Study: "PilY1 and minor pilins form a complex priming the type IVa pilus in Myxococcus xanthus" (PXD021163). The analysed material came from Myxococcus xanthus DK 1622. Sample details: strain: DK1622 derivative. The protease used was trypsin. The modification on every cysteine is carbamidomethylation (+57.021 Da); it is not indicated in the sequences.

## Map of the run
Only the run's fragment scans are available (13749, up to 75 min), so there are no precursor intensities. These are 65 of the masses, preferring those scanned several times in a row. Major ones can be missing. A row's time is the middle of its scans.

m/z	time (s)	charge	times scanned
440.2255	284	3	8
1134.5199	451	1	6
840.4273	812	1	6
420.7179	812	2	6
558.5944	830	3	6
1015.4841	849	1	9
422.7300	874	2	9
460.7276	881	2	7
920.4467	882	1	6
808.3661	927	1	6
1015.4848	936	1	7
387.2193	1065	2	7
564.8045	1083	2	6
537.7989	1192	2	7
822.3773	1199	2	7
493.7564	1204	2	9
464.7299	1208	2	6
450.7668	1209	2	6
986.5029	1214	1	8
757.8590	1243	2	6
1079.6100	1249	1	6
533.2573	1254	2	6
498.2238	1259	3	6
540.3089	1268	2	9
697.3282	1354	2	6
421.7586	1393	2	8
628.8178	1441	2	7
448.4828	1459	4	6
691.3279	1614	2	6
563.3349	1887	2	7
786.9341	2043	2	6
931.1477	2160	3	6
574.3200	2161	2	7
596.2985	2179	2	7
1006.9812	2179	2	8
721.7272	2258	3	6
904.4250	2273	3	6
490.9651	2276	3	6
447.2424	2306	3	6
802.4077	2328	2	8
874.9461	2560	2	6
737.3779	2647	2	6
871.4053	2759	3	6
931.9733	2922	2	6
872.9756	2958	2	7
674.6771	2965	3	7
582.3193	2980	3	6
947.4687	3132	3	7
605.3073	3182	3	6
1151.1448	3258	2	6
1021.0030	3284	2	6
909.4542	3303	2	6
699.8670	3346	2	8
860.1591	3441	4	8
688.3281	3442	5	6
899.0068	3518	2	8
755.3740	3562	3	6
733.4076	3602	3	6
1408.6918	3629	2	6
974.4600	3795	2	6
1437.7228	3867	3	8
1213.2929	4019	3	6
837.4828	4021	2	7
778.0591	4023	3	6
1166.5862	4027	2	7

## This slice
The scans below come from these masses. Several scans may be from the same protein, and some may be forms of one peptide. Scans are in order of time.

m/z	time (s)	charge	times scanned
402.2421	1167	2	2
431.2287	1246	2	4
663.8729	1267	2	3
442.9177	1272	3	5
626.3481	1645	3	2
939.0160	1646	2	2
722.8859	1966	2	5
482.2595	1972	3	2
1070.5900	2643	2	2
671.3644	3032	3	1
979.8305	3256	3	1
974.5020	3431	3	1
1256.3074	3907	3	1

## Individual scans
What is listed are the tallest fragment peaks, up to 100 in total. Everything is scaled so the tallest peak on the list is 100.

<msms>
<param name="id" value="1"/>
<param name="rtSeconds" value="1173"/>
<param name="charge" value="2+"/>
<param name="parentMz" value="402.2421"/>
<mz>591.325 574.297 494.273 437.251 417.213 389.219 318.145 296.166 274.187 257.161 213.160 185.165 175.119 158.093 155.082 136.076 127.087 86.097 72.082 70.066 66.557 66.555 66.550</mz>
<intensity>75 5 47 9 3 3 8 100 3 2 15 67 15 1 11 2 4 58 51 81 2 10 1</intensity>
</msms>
First choice: VLPGYVR - high, 99%
Fragment ions: imm. P 70.066, imm. V 72.082, imm. L/I 86.097, internal PG-CO 127.087, imm. Y 136.076, internal PG 155.082, y1-NH3 158.093, y1 175.119, a2 185.165, b2 213.160, y2-NH3 257.161, y2 274.187, y5 2+ 296.166, internal PGY 318.145, internal PGYV 417.213, y3 437.251, y4 494.273, y5-NH3 574.297, y5 591.325

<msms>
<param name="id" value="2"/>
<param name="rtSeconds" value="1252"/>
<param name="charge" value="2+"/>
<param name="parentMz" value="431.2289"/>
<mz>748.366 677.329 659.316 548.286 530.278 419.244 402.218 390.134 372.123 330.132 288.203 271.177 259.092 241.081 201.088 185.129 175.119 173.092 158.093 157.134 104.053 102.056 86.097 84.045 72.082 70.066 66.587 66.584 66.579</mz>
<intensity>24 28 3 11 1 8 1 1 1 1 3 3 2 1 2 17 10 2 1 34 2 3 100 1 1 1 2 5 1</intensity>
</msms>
First choice: LAEEMLR - high, 99%
Fragment ions: imm. E-H2O 84.045, imm. L/I 86.097, imm. E 102.056, imm. M 104.053, a2 157.134, y1-NH3 158.093, internal AE-CO 173.092, y1 175.119, b2 185.129, internal AE 201.088, internal EE-H2O 241.081, internal EE 259.092, y2-NH3 271.177, y2 288.203, internal AEE 330.132, internal EEM-H2O 372.123, internal EEM 390.134, y3-NH3 402.218, y3 419.244, y4-H2O 530.278, y4 548.286, y5-H2O 659.316, y5 677.329, y6 748.366

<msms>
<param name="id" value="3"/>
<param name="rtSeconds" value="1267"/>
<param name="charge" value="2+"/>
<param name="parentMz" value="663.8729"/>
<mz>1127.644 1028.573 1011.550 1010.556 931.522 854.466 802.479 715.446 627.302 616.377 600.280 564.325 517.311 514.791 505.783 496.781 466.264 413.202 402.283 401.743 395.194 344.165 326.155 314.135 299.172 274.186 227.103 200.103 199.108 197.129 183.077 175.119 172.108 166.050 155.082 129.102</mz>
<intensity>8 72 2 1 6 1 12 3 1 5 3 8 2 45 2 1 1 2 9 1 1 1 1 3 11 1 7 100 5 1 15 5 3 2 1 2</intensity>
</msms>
First choice: AQVPESVVDKVR - high, 99%
Fragment ions: a2 172.108, y1 175.119, b2-NH3 183.077, internal VP 197.129, internal PE-CO 199.108, b2 200.103, internal PE 227.103, y2 274.186, b3 299.172, internal PES 314.135, y7 2+ 401.743, y3 402.283, internal VPES 413.202, y8 2+ 466.264, y9-H2O 2+ 505.783, y9 2+ 514.791, y4 517.311, y10 2+ 564.325, y5 616.377, internal PESVVD 627.302, y6 715.446, y7 802.479, y8 931.522, y9-H2O 1010.556, y9-NH3 1011.550, y9 1028.573, y10 1127.644

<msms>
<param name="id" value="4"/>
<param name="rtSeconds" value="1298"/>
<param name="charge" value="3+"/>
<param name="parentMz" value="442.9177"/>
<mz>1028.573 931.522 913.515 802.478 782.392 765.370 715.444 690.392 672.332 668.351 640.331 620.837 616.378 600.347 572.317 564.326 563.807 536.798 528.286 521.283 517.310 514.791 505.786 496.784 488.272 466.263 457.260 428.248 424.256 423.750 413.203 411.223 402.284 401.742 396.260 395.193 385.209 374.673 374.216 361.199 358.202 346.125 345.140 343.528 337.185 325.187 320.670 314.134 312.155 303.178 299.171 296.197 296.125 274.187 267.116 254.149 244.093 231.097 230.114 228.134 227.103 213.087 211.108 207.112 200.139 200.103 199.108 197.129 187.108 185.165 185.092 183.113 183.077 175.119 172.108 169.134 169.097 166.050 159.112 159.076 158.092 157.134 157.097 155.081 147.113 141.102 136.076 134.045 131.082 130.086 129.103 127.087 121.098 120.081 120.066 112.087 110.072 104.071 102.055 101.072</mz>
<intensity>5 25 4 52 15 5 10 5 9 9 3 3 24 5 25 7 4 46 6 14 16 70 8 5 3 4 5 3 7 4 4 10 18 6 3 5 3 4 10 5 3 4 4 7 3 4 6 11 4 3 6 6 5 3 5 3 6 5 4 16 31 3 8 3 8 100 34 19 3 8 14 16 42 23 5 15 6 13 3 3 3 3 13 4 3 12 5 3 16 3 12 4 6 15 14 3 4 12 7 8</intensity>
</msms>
Same neutral mass as scan 3, in a different charge state. Shared peaks include that scan's y6, y7, y7 2+, y8, y8 2+, y9, y9 2+ and y10 2+.
First choice: AQVPESVVDKVR - high, 99%
Fragment ions: imm. Q 101.072, imm. E 102.055, imm. R-NH3 112.087, y1-NH3 158.092, internal SV-CO 159.112, internal SV-H2O 169.097, internal VP-CO 169.134, a2 172.108, y1 175.119, b2-NH3 183.077, internal SV 187.108, internal VP 197.129, internal PE-CO 199.108, b2 200.103, internal QV-CO 200.139, internal PE 227.103, internal QV 228.134, y2 274.187, internal PES-H2O 296.125, b3 299.171, internal PES 314.134, internal QVP 325.187, y9 3+ 343.528, y7 2+ 401.742, y3 402.284, internal VPES 413.203, y8-H2O 2+ 457.260, y8 2+ 466.263, y9-H2O 2+ 505.786, y9 2+ 514.791, y4 517.310, y10 2+ 564.326, y5 616.378, y6 715.444, y7 802.478, y8-H2O 913.515, y8 931.522, y9 1028.573

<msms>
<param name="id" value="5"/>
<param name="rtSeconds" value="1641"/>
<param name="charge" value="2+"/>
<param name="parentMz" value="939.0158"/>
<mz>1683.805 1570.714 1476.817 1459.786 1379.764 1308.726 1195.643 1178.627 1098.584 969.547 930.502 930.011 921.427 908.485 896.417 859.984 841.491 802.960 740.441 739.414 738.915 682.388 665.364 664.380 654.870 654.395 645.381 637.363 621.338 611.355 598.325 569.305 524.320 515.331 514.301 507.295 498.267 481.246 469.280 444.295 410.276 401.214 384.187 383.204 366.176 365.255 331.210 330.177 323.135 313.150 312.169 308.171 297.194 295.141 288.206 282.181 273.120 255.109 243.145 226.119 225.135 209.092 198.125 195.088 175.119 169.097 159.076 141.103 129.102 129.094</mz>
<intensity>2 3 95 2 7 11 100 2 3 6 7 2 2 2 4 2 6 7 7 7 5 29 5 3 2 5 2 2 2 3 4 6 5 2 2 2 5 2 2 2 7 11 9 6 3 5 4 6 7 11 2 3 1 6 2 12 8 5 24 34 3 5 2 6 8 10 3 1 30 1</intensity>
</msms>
First choice: ASNKPALPEQTGPAALGVR - high, 99%
Fragment ions: internal PA-CO 141.103, b2 159.076, internal PA 169.097, y1 175.119, internal GPA 226.119, internal NK 243.145, b3-H2O 255.109, b3 273.120, internal PAL 282.181, internal KPA 297.194, internal SNK-H2O 312.169, internal SNK 330.177, y3 331.210, b4-H2O 383.204, b4-NH3 384.187, b4 401.214, internal KPAL 410.276, y4 444.295, b5-NH3 481.246, b5 498.267, y5 515.331, b6 569.305, y12 2+ 598.325, a7 654.395, y13 2+ 654.870, b7-H2O 664.380, b7-NH3 665.364, b7 682.388, y15 2+ 738.915, y15 2+ M+1 739.414, y8 740.441, y16 2+ 802.960, y9 841.491, y17 2+ 859.984, b9 908.485, prec-H2O 2+ 930.011, prec-NH3 2+ 930.502, y10 969.547, y11 1098.584, y12-NH3 1178.627, y12 1195.643, y13 1308.726, y14 1379.764, y15-NH3 1459.786, y15 1476.817

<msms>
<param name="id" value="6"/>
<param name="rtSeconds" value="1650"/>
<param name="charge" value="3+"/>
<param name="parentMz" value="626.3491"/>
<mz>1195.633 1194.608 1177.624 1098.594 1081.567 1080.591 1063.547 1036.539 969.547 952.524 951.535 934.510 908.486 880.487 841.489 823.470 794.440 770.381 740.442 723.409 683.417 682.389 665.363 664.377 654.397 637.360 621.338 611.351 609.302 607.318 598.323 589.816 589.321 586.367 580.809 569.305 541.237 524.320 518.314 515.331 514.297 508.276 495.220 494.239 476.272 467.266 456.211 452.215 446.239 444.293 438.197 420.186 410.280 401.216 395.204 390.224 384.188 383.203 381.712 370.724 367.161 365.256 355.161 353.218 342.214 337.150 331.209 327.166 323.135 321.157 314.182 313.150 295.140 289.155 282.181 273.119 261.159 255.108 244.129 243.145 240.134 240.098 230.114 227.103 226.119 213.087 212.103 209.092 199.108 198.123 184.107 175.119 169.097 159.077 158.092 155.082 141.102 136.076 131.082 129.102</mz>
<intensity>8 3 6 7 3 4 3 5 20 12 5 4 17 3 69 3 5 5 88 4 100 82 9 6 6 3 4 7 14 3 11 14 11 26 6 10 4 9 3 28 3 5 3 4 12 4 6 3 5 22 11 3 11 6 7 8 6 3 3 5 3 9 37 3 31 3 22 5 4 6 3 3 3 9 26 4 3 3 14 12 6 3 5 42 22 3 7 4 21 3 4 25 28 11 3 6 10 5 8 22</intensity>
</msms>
Same neutral mass as scan 5, in a different charge state and at about the same time. Shared peaks include that scan's y4, y5, y8, y9, y10, y11, y12 and y12 2+.
First choice: ASNKPALPEQTGPAALGVR - high, 99%
Fragment ions: a2 131.082, internal PA-CO 141.102, internal GP 155.082, y1-NH3 158.092, b2 159.077, internal PA 169.097, y1 175.119, internal PE-CO 199.108, internal PE-H2O 209.092, internal QT-H2O 212.103, internal GPA 226.119, internal PE 227.103, internal QT 230.114, internal PAA 240.134, internal NK 243.145, b3-H2O 255.108, b3 273.119, internal PAL 282.181, y3-NH3 314.182, internal TGPA 327.166, y3 331.209, internal PEQ-H2O 337.150, y7 2+ 342.214, internal PAAL 353.218, internal PEQ 355.161, y8 2+ 370.724, b8-NH3 2+ 381.712, b4-H2O 383.203, b4-NH3 384.188, b8 2+ 390.224, b4 401.216, y4 444.293, internal PEQT 456.211, y10-H2O 2+ 476.272, internal PALPE 508.276, y5 515.331, b6 569.305, y6 586.367, y12-H2O 2+ 589.321, y12-NH3 2+ 589.816, y12 2+ 598.323, a7 654.397, b7-H2O 664.377, b7-NH3 665.363, b7 682.389, y7 683.417, y8-NH3 723.409, y8 740.442, y16-NH3 2+ 794.440, y9 841.489, a9 880.487, b9 908.486, y10-H2O 951.535, y10-NH3 952.524, y10 969.547, b10 1036.539, y11-NH3 1081.567, y11 1098.594, y12-H2O 1177.624, b12 1194.608, y12 1195.633

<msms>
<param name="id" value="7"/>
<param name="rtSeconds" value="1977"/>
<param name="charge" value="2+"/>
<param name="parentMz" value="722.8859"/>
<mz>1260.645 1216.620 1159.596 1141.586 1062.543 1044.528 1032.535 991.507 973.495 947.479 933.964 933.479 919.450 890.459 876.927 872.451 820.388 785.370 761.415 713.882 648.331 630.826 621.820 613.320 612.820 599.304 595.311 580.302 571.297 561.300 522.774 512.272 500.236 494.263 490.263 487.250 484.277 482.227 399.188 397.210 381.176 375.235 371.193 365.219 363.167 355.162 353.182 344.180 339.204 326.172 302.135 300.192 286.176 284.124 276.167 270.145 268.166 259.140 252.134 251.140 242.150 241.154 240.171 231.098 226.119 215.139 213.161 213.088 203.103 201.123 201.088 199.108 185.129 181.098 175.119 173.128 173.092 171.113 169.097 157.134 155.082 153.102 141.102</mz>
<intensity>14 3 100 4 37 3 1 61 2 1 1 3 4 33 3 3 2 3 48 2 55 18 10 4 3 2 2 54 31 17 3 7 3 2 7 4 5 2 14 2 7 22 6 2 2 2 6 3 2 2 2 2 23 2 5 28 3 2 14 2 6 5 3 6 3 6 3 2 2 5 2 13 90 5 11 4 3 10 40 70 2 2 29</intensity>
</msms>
First choice: AITPATELSADVTR - high, 99%
Fragment ions: internal PA-CO 141.102, internal AT-H2O 155.082, a2 157.134, internal PA 169.097, internal TP-CO 171.113, internal AT 173.092, internal LS-CO 173.128, y1 175.119, internal TP-H2O 181.098, b2 185.129, internal TP 199.108, internal LS 201.123, internal TE-CO 203.103, internal TE-H2O 213.088, internal IT 215.139, internal TE 231.098, internal TPA-H2O 252.134, y2-NH3 259.140, b3-H2O 268.166, internal TPA 270.145, y2 276.167, internal ATE-H2O 284.124, b3 286.176, internal ATE 302.135, internal TEL-H2O 326.172, internal TEL 344.180, b4-H2O 365.219, internal TPAT 371.193, y3 375.235, internal PATE 399.188, y9-H2O 2+ 487.250, y4 490.263, internal PATEL 512.272, y10-H2O 2+ 522.774, y5 561.300, y11-H2O 2+ 571.297, y11 2+ 580.302, internal PATELS 599.304, y12-H2O 2+ 621.820, y12 2+ 630.826, y6 648.331, prec-H2O 2+ 713.882, y7 761.415, y8-H2O 872.451, y8 890.459, y9-H2O 973.495, y9 991.507, y10-H2O 1044.528, y10 1062.543, y11-H2O 1141.586, y11 1159.596, y12 1260.645

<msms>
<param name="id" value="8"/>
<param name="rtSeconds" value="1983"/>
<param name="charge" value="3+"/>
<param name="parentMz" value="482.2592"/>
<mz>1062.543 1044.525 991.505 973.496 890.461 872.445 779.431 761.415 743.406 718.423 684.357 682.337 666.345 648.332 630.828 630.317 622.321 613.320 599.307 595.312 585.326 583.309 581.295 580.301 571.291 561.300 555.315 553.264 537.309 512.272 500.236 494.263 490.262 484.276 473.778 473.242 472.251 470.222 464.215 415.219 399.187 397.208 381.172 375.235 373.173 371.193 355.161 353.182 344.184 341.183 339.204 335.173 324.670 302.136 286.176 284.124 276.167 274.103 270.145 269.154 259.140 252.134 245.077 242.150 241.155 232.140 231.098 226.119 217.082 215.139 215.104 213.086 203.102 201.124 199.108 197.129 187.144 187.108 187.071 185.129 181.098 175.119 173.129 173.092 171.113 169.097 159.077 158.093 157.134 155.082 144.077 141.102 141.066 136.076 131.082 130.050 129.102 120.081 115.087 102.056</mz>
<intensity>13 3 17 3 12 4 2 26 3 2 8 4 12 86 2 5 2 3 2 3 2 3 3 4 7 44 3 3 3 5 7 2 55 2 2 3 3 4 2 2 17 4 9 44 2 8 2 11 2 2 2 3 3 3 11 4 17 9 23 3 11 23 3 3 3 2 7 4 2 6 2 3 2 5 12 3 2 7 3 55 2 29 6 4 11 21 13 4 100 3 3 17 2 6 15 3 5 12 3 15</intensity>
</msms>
Same neutral mass as scan 7, in a different charge state and at about the same time. Shared peaks include that scan's y5, y6, y7, y8, y9, y10, y11 2+ and y12 2+.
First choice: AITPATELSADVTR - high, 99%
Fragment ions: imm. E 102.056, internal SA-CO 131.082, internal SA-H2O 141.066, internal PA-CO 141.102, internal AT-H2O 155.082, a2 157.134, y1-NH3 158.093, internal SA 159.077, internal PA 169.097, internal TP-CO 171.113, internal AT 173.092, internal LS-CO 173.129, y1 175.119, internal TP-H2O 181.098, b2 185.129, internal AD 187.071, internal DV-CO 187.108, internal IT-CO 187.144, internal IT-H2O 197.129, internal TP 199.108, internal LS 201.124, internal TE-CO 203.102, internal TE-H2O 213.086, internal DV 215.104, internal IT 215.139, internal TE 231.098, internal TPA-H2O 252.134, y2-NH3 259.140, internal TPA 270.145, internal SAD 274.103, y2 276.167, internal ATE-H2O 284.124, b3 286.176, internal ATE 302.136, y6 2+ 324.670, internal TEL 344.184, internal TPAT 371.193, internal SADV 373.173, y3 375.235, internal PATE 399.187, internal ATEL 415.219, y4-H2O 472.251, y4 490.262, internal PATEL 512.272, b6-H2O 537.309, b6 555.315, y5 561.300, y11-H2O 2+ 571.291, y11 2+ 580.301, internal PATELS 599.307, y6-H2O 630.317, y12 2+ 630.828, y6 648.332, b7-H2O 666.345, b7 684.357, y7-H2O 743.406, y7 761.415, b8-H2O 779.431, y8-H2O 872.445, y8 890.461, y9-H2O 973.496, y9 991.505, y10-H2O 1044.525, y10 1062.543

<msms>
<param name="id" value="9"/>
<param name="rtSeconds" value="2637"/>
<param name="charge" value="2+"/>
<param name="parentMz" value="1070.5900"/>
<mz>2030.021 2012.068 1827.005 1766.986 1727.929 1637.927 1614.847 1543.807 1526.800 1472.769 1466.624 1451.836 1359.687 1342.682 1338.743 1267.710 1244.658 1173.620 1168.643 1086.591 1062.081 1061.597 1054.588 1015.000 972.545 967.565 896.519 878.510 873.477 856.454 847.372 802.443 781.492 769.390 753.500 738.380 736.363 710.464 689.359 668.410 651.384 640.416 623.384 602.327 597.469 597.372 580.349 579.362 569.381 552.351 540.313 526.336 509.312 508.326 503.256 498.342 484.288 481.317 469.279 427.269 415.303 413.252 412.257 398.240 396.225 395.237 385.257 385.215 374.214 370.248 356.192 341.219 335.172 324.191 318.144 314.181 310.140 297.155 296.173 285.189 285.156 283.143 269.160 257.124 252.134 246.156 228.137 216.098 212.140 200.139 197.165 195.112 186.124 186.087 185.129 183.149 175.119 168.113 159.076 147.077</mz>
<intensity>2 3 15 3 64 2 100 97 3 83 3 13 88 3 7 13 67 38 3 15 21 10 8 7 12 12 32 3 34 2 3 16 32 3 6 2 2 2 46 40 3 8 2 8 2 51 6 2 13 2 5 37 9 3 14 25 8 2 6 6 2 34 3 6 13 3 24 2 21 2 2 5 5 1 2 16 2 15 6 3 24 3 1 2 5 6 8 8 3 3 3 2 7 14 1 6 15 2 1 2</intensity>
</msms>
First choice: KGQVLAALDASNVAISVEQAR - high, 99%
Fragment ions: internal AS 159.076, b2-H2O 168.113, y1 175.119, internal LA 185.129, internal GQ 186.087, b2 186.124, internal QV-CO 200.139, internal QV 228.137, y2 246.156, internal GQV 285.156, b3-H2O 296.173, b3-NH3 297.155, b3 314.181, internal QVL 341.219, y3 374.214, a4 385.257, b4-H2O 395.237, b4-NH3 396.225, internal GQVL 398.240, internal QVLA 412.257, b4 413.252, b10 2+ 484.288, a5 498.342, y4 503.256, b5-H2O 508.326, b5-NH3 509.312, b5 526.336, a6 569.381, b6-H2O 579.362, b6-NH3 580.349, b6 597.372, y5 602.327, a7 640.416, b7-NH3 651.384, b7 668.410, y6 689.359, a8 753.500, b8 781.492, y7 802.443, y8-NH3 856.454, y8 873.477, b9-H2O 878.510, b9 896.519, b10 967.565, y9 972.545, b11 1054.588, prec-H2O 2+ 1061.597, prec-NH3 2+ 1062.081, y10 1086.591, b12 1168.643, y11 1173.620, y12 1244.658, b13 1267.710, b14 1338.743, y13 1359.687, b15 1451.836, y14 1472.769, y15-NH3 1526.800, y15 1543.807, y16 1614.847, b17 1637.927, y17 1727.929, b18 1766.986, y18 1827.005, y20 2012.068

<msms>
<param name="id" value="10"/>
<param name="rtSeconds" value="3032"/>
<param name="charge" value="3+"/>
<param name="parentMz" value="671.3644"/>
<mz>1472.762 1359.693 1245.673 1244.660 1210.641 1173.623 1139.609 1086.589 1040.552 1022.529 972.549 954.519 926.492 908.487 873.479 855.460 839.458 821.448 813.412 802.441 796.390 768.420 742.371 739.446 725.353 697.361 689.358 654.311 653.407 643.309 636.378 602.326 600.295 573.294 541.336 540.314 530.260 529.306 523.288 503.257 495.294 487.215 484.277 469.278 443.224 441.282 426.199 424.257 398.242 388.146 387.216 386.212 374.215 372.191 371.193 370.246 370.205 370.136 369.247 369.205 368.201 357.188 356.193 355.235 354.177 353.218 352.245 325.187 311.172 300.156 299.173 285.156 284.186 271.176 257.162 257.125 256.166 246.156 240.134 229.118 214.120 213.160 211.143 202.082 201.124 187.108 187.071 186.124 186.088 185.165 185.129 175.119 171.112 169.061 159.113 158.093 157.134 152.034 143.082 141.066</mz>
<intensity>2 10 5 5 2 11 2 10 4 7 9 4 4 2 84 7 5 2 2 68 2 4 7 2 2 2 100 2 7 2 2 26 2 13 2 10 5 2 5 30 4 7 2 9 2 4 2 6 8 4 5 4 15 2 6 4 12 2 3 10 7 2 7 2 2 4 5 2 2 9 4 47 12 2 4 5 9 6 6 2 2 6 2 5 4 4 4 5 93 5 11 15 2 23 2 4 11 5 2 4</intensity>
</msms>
Compared with scan 9, this peptide measures about 128.09 Da lighter. The peaks in common include scan 9's y7, y8, y9, y10, y11, y12, y13 and y14. Moved by the same mass: that scan's b3 to 186.088 (b2 here), b4 to 285.156 (b3 here), b5 to 398.242 (b4 here), b6 to 469.278 (b5 here), b7 to 540.314 (b6 here).
First choice: GQVLAALDASNVAISVEQAR - high, 99%
Fragment ions: internal AA 143.082, internal LA-CO 157.134, a2 158.093, internal SV-CO 159.113, b2-NH3 169.061, internal VA 171.112, y1 175.119, internal LA 185.129, internal VL-CO 185.165, b2 186.088, internal NV-CO 186.124, internal DA 187.071, internal SV 187.108, internal IS 201.124, internal SN 202.082, internal VL 213.160, internal NV 214.120, internal LD 229.118, y2 246.156, internal LAA 256.166, a3 257.162, b3 285.156, internal ALD 300.156, internal VLAA 355.235, y3-NH3 357.188, internal LAAL 369.247, a4 370.246, internal AALD 371.193, y3 374.215, internal DASN 388.146, b4 398.242, a5 441.282, b5 469.278, y4 503.257, b6-NH3 523.288, b6 540.314, y5 602.326, b7-NH3 636.378, y6 689.358, b8 768.420, y7 802.441, b9-H2O 821.448, b9 839.458, y8-H2O 855.460, y8 873.479, b10-H2O 908.487, b10 926.492, y9 972.549, b11-H2O 1022.529, y10 1086.589, b12 1139.609, y11 1173.623, b13 1210.641, y12 1244.660, y12 M+1 1245.673, y13 1359.693, y14 1472.762

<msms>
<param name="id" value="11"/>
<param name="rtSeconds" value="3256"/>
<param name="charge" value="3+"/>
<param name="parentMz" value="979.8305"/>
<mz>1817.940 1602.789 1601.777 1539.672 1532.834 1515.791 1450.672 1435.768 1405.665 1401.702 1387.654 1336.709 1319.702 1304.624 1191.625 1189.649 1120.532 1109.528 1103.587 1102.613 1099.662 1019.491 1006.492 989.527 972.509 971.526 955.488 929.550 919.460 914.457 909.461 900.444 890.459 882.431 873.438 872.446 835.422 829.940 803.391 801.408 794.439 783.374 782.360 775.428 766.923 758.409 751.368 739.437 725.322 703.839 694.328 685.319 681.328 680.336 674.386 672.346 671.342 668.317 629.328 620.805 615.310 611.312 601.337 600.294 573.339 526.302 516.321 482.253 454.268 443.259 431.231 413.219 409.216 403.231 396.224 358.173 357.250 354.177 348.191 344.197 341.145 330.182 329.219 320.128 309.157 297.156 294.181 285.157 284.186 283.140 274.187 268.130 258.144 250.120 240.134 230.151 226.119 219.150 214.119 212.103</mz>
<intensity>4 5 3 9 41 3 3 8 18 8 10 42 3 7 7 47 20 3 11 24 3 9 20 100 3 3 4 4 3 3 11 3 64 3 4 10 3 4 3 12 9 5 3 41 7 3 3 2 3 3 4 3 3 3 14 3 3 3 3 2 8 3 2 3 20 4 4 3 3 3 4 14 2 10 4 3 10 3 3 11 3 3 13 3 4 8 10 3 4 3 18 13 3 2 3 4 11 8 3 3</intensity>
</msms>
First choice: TKNVGDSVAM[+15.9949]TPSTPVFSIVDTTGLEVR - high, 99%
Fragment ions: internal NV 214.119, b2 230.151, internal SVA-H2O 240.134, internal SVA 258.144, y2 274.187, internal AM[+15.9949]T 320.128, internal FSI-H2O 330.182, b3 344.197, internal FSI 348.191, y3 403.231, internal PVFS 431.231, b4 443.259, y4 516.321, y5 573.339, b12-H2O 2+ 600.294, b6 615.310, internal PSTPVF 629.328, y6 674.386, b7-NH3 685.319, b14-H2O 2+ 694.328, y7-NH3 758.409, y14 2+ 766.923, y7 775.428, b8 801.408, b9 872.446, y8-NH3 873.438, y8 890.459, b10-CH4SO 955.488, y9-H2O 971.526, y9-NH3 972.509, y9 989.527, b10 1019.491, y10 1102.613, b11 1120.532, y11 1189.649, b13 1304.624, y12-NH3 1319.702, y12 1336.709, b14-H2O 1387.654, b14 1405.665, y13 1435.768, y14-NH3 1515.791, y14 1532.834, b16 1601.777, b16 M+1 1602.789, y17 1817.940

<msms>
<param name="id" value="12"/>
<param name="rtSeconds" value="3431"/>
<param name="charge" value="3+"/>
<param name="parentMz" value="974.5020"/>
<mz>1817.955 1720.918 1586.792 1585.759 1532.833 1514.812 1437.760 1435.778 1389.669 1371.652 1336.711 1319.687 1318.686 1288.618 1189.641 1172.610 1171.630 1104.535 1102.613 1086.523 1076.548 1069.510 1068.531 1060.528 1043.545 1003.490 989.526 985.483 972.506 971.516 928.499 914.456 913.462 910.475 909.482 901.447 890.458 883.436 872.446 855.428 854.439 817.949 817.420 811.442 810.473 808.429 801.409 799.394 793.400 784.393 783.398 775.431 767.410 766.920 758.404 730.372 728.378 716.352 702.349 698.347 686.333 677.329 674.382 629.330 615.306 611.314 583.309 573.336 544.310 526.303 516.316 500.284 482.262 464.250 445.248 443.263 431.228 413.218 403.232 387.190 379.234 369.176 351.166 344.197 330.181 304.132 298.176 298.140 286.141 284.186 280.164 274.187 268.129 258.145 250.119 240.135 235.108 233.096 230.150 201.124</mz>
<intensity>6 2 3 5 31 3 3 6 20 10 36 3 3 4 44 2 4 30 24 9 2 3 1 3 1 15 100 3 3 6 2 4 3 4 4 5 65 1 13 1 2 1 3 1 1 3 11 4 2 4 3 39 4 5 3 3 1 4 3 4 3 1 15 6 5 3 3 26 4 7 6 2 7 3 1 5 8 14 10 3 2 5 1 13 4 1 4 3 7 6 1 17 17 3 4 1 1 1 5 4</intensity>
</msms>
Relative to scan 11, the neutral mass is about 15.99 Da lighter. Shared peaks include scan 11's y9, y10, y11, y12, y13, y14, y14 2+ and y17. Shifted by that mass: that scan's b10 to 1003.490, b11 to 1104.535, b13 to 1288.618, b14 to 1389.669.
First choice: TKNVGDSVAMTPSTPVFSIVDTTGLEVR - high, 99%
Fragment ions: internal SI 201.124, b2 230.150, internal MT 233.096, internal FS 235.108, internal SVA-H2O 240.135, internal SVA 258.145, internal TPS-H2O 268.129, y2 274.187, internal TPV-H2O 280.164, internal TPS 286.141, internal TPV 298.176, internal AMT 304.132, b3 344.197, internal TPST 387.190, y3 403.232, internal PVFS 431.228, b4 443.263, internal TPVF 445.248, internal PSTPV 482.262, b5 500.284, y4 516.316, internal PVFSI 544.310, y5 573.336, b6 615.306, internal PSTPVF 629.330, y6 674.382, b14-H2O 2+ 686.333, b7 702.349, y7-NH3 758.404, y14 2+ 766.920, y7 775.431, b8-H2O 783.398, b16 2+ 793.400, b8 801.409, y15-H2O 2+ 808.429, b9-H2O 854.439, b9-NH3 855.428, b9 872.446, y8 890.458, b18-H2O 2+ 901.447, y17 2+ 909.482, y9-H2O 971.516, y9-NH3 972.506, b10-H2O 985.483, y9 989.526, b10 1003.490, a11 1076.548, b11-H2O 1086.523, y10 1102.613, b11 1104.535, y11-H2O 1171.630, y11-NH3 1172.610, y11 1189.641, b13 1288.618, y12-NH3 1319.687, y12 1336.711, b14-H2O 1371.652, b14 1389.669, y13 1435.778, y14-H2O 1514.812, y14 1532.833, y16 1720.918, y17 1817.955

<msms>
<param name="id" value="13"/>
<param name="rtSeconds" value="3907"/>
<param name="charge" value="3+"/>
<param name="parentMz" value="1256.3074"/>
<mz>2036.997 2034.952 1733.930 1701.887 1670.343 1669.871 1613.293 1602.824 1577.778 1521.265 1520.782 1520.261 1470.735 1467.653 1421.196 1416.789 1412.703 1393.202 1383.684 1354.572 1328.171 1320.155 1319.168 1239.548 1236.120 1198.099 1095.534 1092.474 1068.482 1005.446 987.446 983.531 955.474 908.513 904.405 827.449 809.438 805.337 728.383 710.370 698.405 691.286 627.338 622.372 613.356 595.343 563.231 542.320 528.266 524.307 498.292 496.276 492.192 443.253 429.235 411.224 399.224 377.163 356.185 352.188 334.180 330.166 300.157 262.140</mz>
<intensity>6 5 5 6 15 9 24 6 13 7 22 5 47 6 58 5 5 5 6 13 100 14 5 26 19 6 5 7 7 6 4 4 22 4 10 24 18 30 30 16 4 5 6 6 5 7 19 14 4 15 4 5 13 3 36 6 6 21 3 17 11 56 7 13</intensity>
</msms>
First choice: TVEVLADVVGEPSPALRPGALVELDFSTVNQADDDK - high, 99%
Fragment ions: y2 262.140, internal LAD 300.157, b3 330.166, y3 377.163, internal VLAD 399.224, b4-H2O 411.224, b4 429.235, y4 492.192, b5-H2O 524.307, b5 542.320, y5 563.231, b6-H2O 595.343, b6 613.356, y6 691.286, b7-H2O 710.370, b7 728.383, y7 805.337, b8-H2O 809.438, b8 827.449, y8 904.405, b9-H2O 908.513, b10 983.531, y9-H2O 987.446, y9 1005.446, y10 1092.474, y20 2+ 1095.534, y23 2+ 1236.120, y11 1239.548, y25-H2O 2+ 1319.168, y25 2+ 1328.171, y12 1354.572, y26-H2O 2+ 1383.684, y27-NH3 2+ 1412.703, y27 2+ 1421.196, y13 1467.653, y28 2+ 1470.735, y29 2+ 1520.261, y30 2+ 1577.778, b31 2+ 1602.824, y31 2+ 1613.293, b17 1733.930

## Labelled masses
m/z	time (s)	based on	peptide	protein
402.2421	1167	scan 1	VLPGYVR	Efflux transporter, RND family, MFP subunit (Q1D846)
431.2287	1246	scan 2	LAEEMLR	Efflux transporter, RND family, MFP subunit (Q1D846)
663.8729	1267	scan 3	AQVPESVVDKVR	Efflux transporter, RND family, MFP subunit (Q1D846)
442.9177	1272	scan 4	AQVPESVVDKVR	Efflux transporter, RND family, MFP subunit (Q1D846)
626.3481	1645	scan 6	ASNKPALPEQTGPAALGVR	Efflux transporter, RND family, MFP subunit (Q1D846)
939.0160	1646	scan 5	ASNKPALPEQTGPAALGVR	Efflux transporter, RND family, MFP subunit (Q1D846)
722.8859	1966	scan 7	AITPATELSADVTR	Efflux transporter, RND family, MFP subunit (Q1D846)
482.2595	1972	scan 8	AITPATELSADVTR	Efflux transporter, RND family, MFP subunit (Q1D846)
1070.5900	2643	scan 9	KGQVLAALDASNVAISVEQAR	Efflux transporter, RND family, MFP subunit (Q1D846)
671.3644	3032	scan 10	GQVLAALDASNVAISVEQAR	Efflux transporter, RND family, MFP subunit (Q1D846)
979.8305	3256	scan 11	TKNVGDSVAM[+15.9949]TPSTPVFSIVDTTGLEVR	Efflux transporter, RND family, MFP subunit (Q1D846)
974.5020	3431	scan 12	TKNVGDSVAMTPSTPVFSIVDTTGLEVR	Efflux transporter, RND family, MFP subunit (Q1D846)
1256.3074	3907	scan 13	TVEVLADVVGEPSPALRPGALVELDFSTVNQADDDK	Efflux transporter, RND family, MFP subunit (Q1D846)

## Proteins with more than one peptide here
- Scans 1, 2, 3, 4, 5, 6, 7, 8, 9, 10, 11, 12 and 13: 9 peptides of Efflux transporter, RND family, MFP subunit (MXAN_2968, Q1D846). These scans cover residues 30-62, 96-116, 173-179, 195-234, 267-302 and 338-344 of its 373 residues.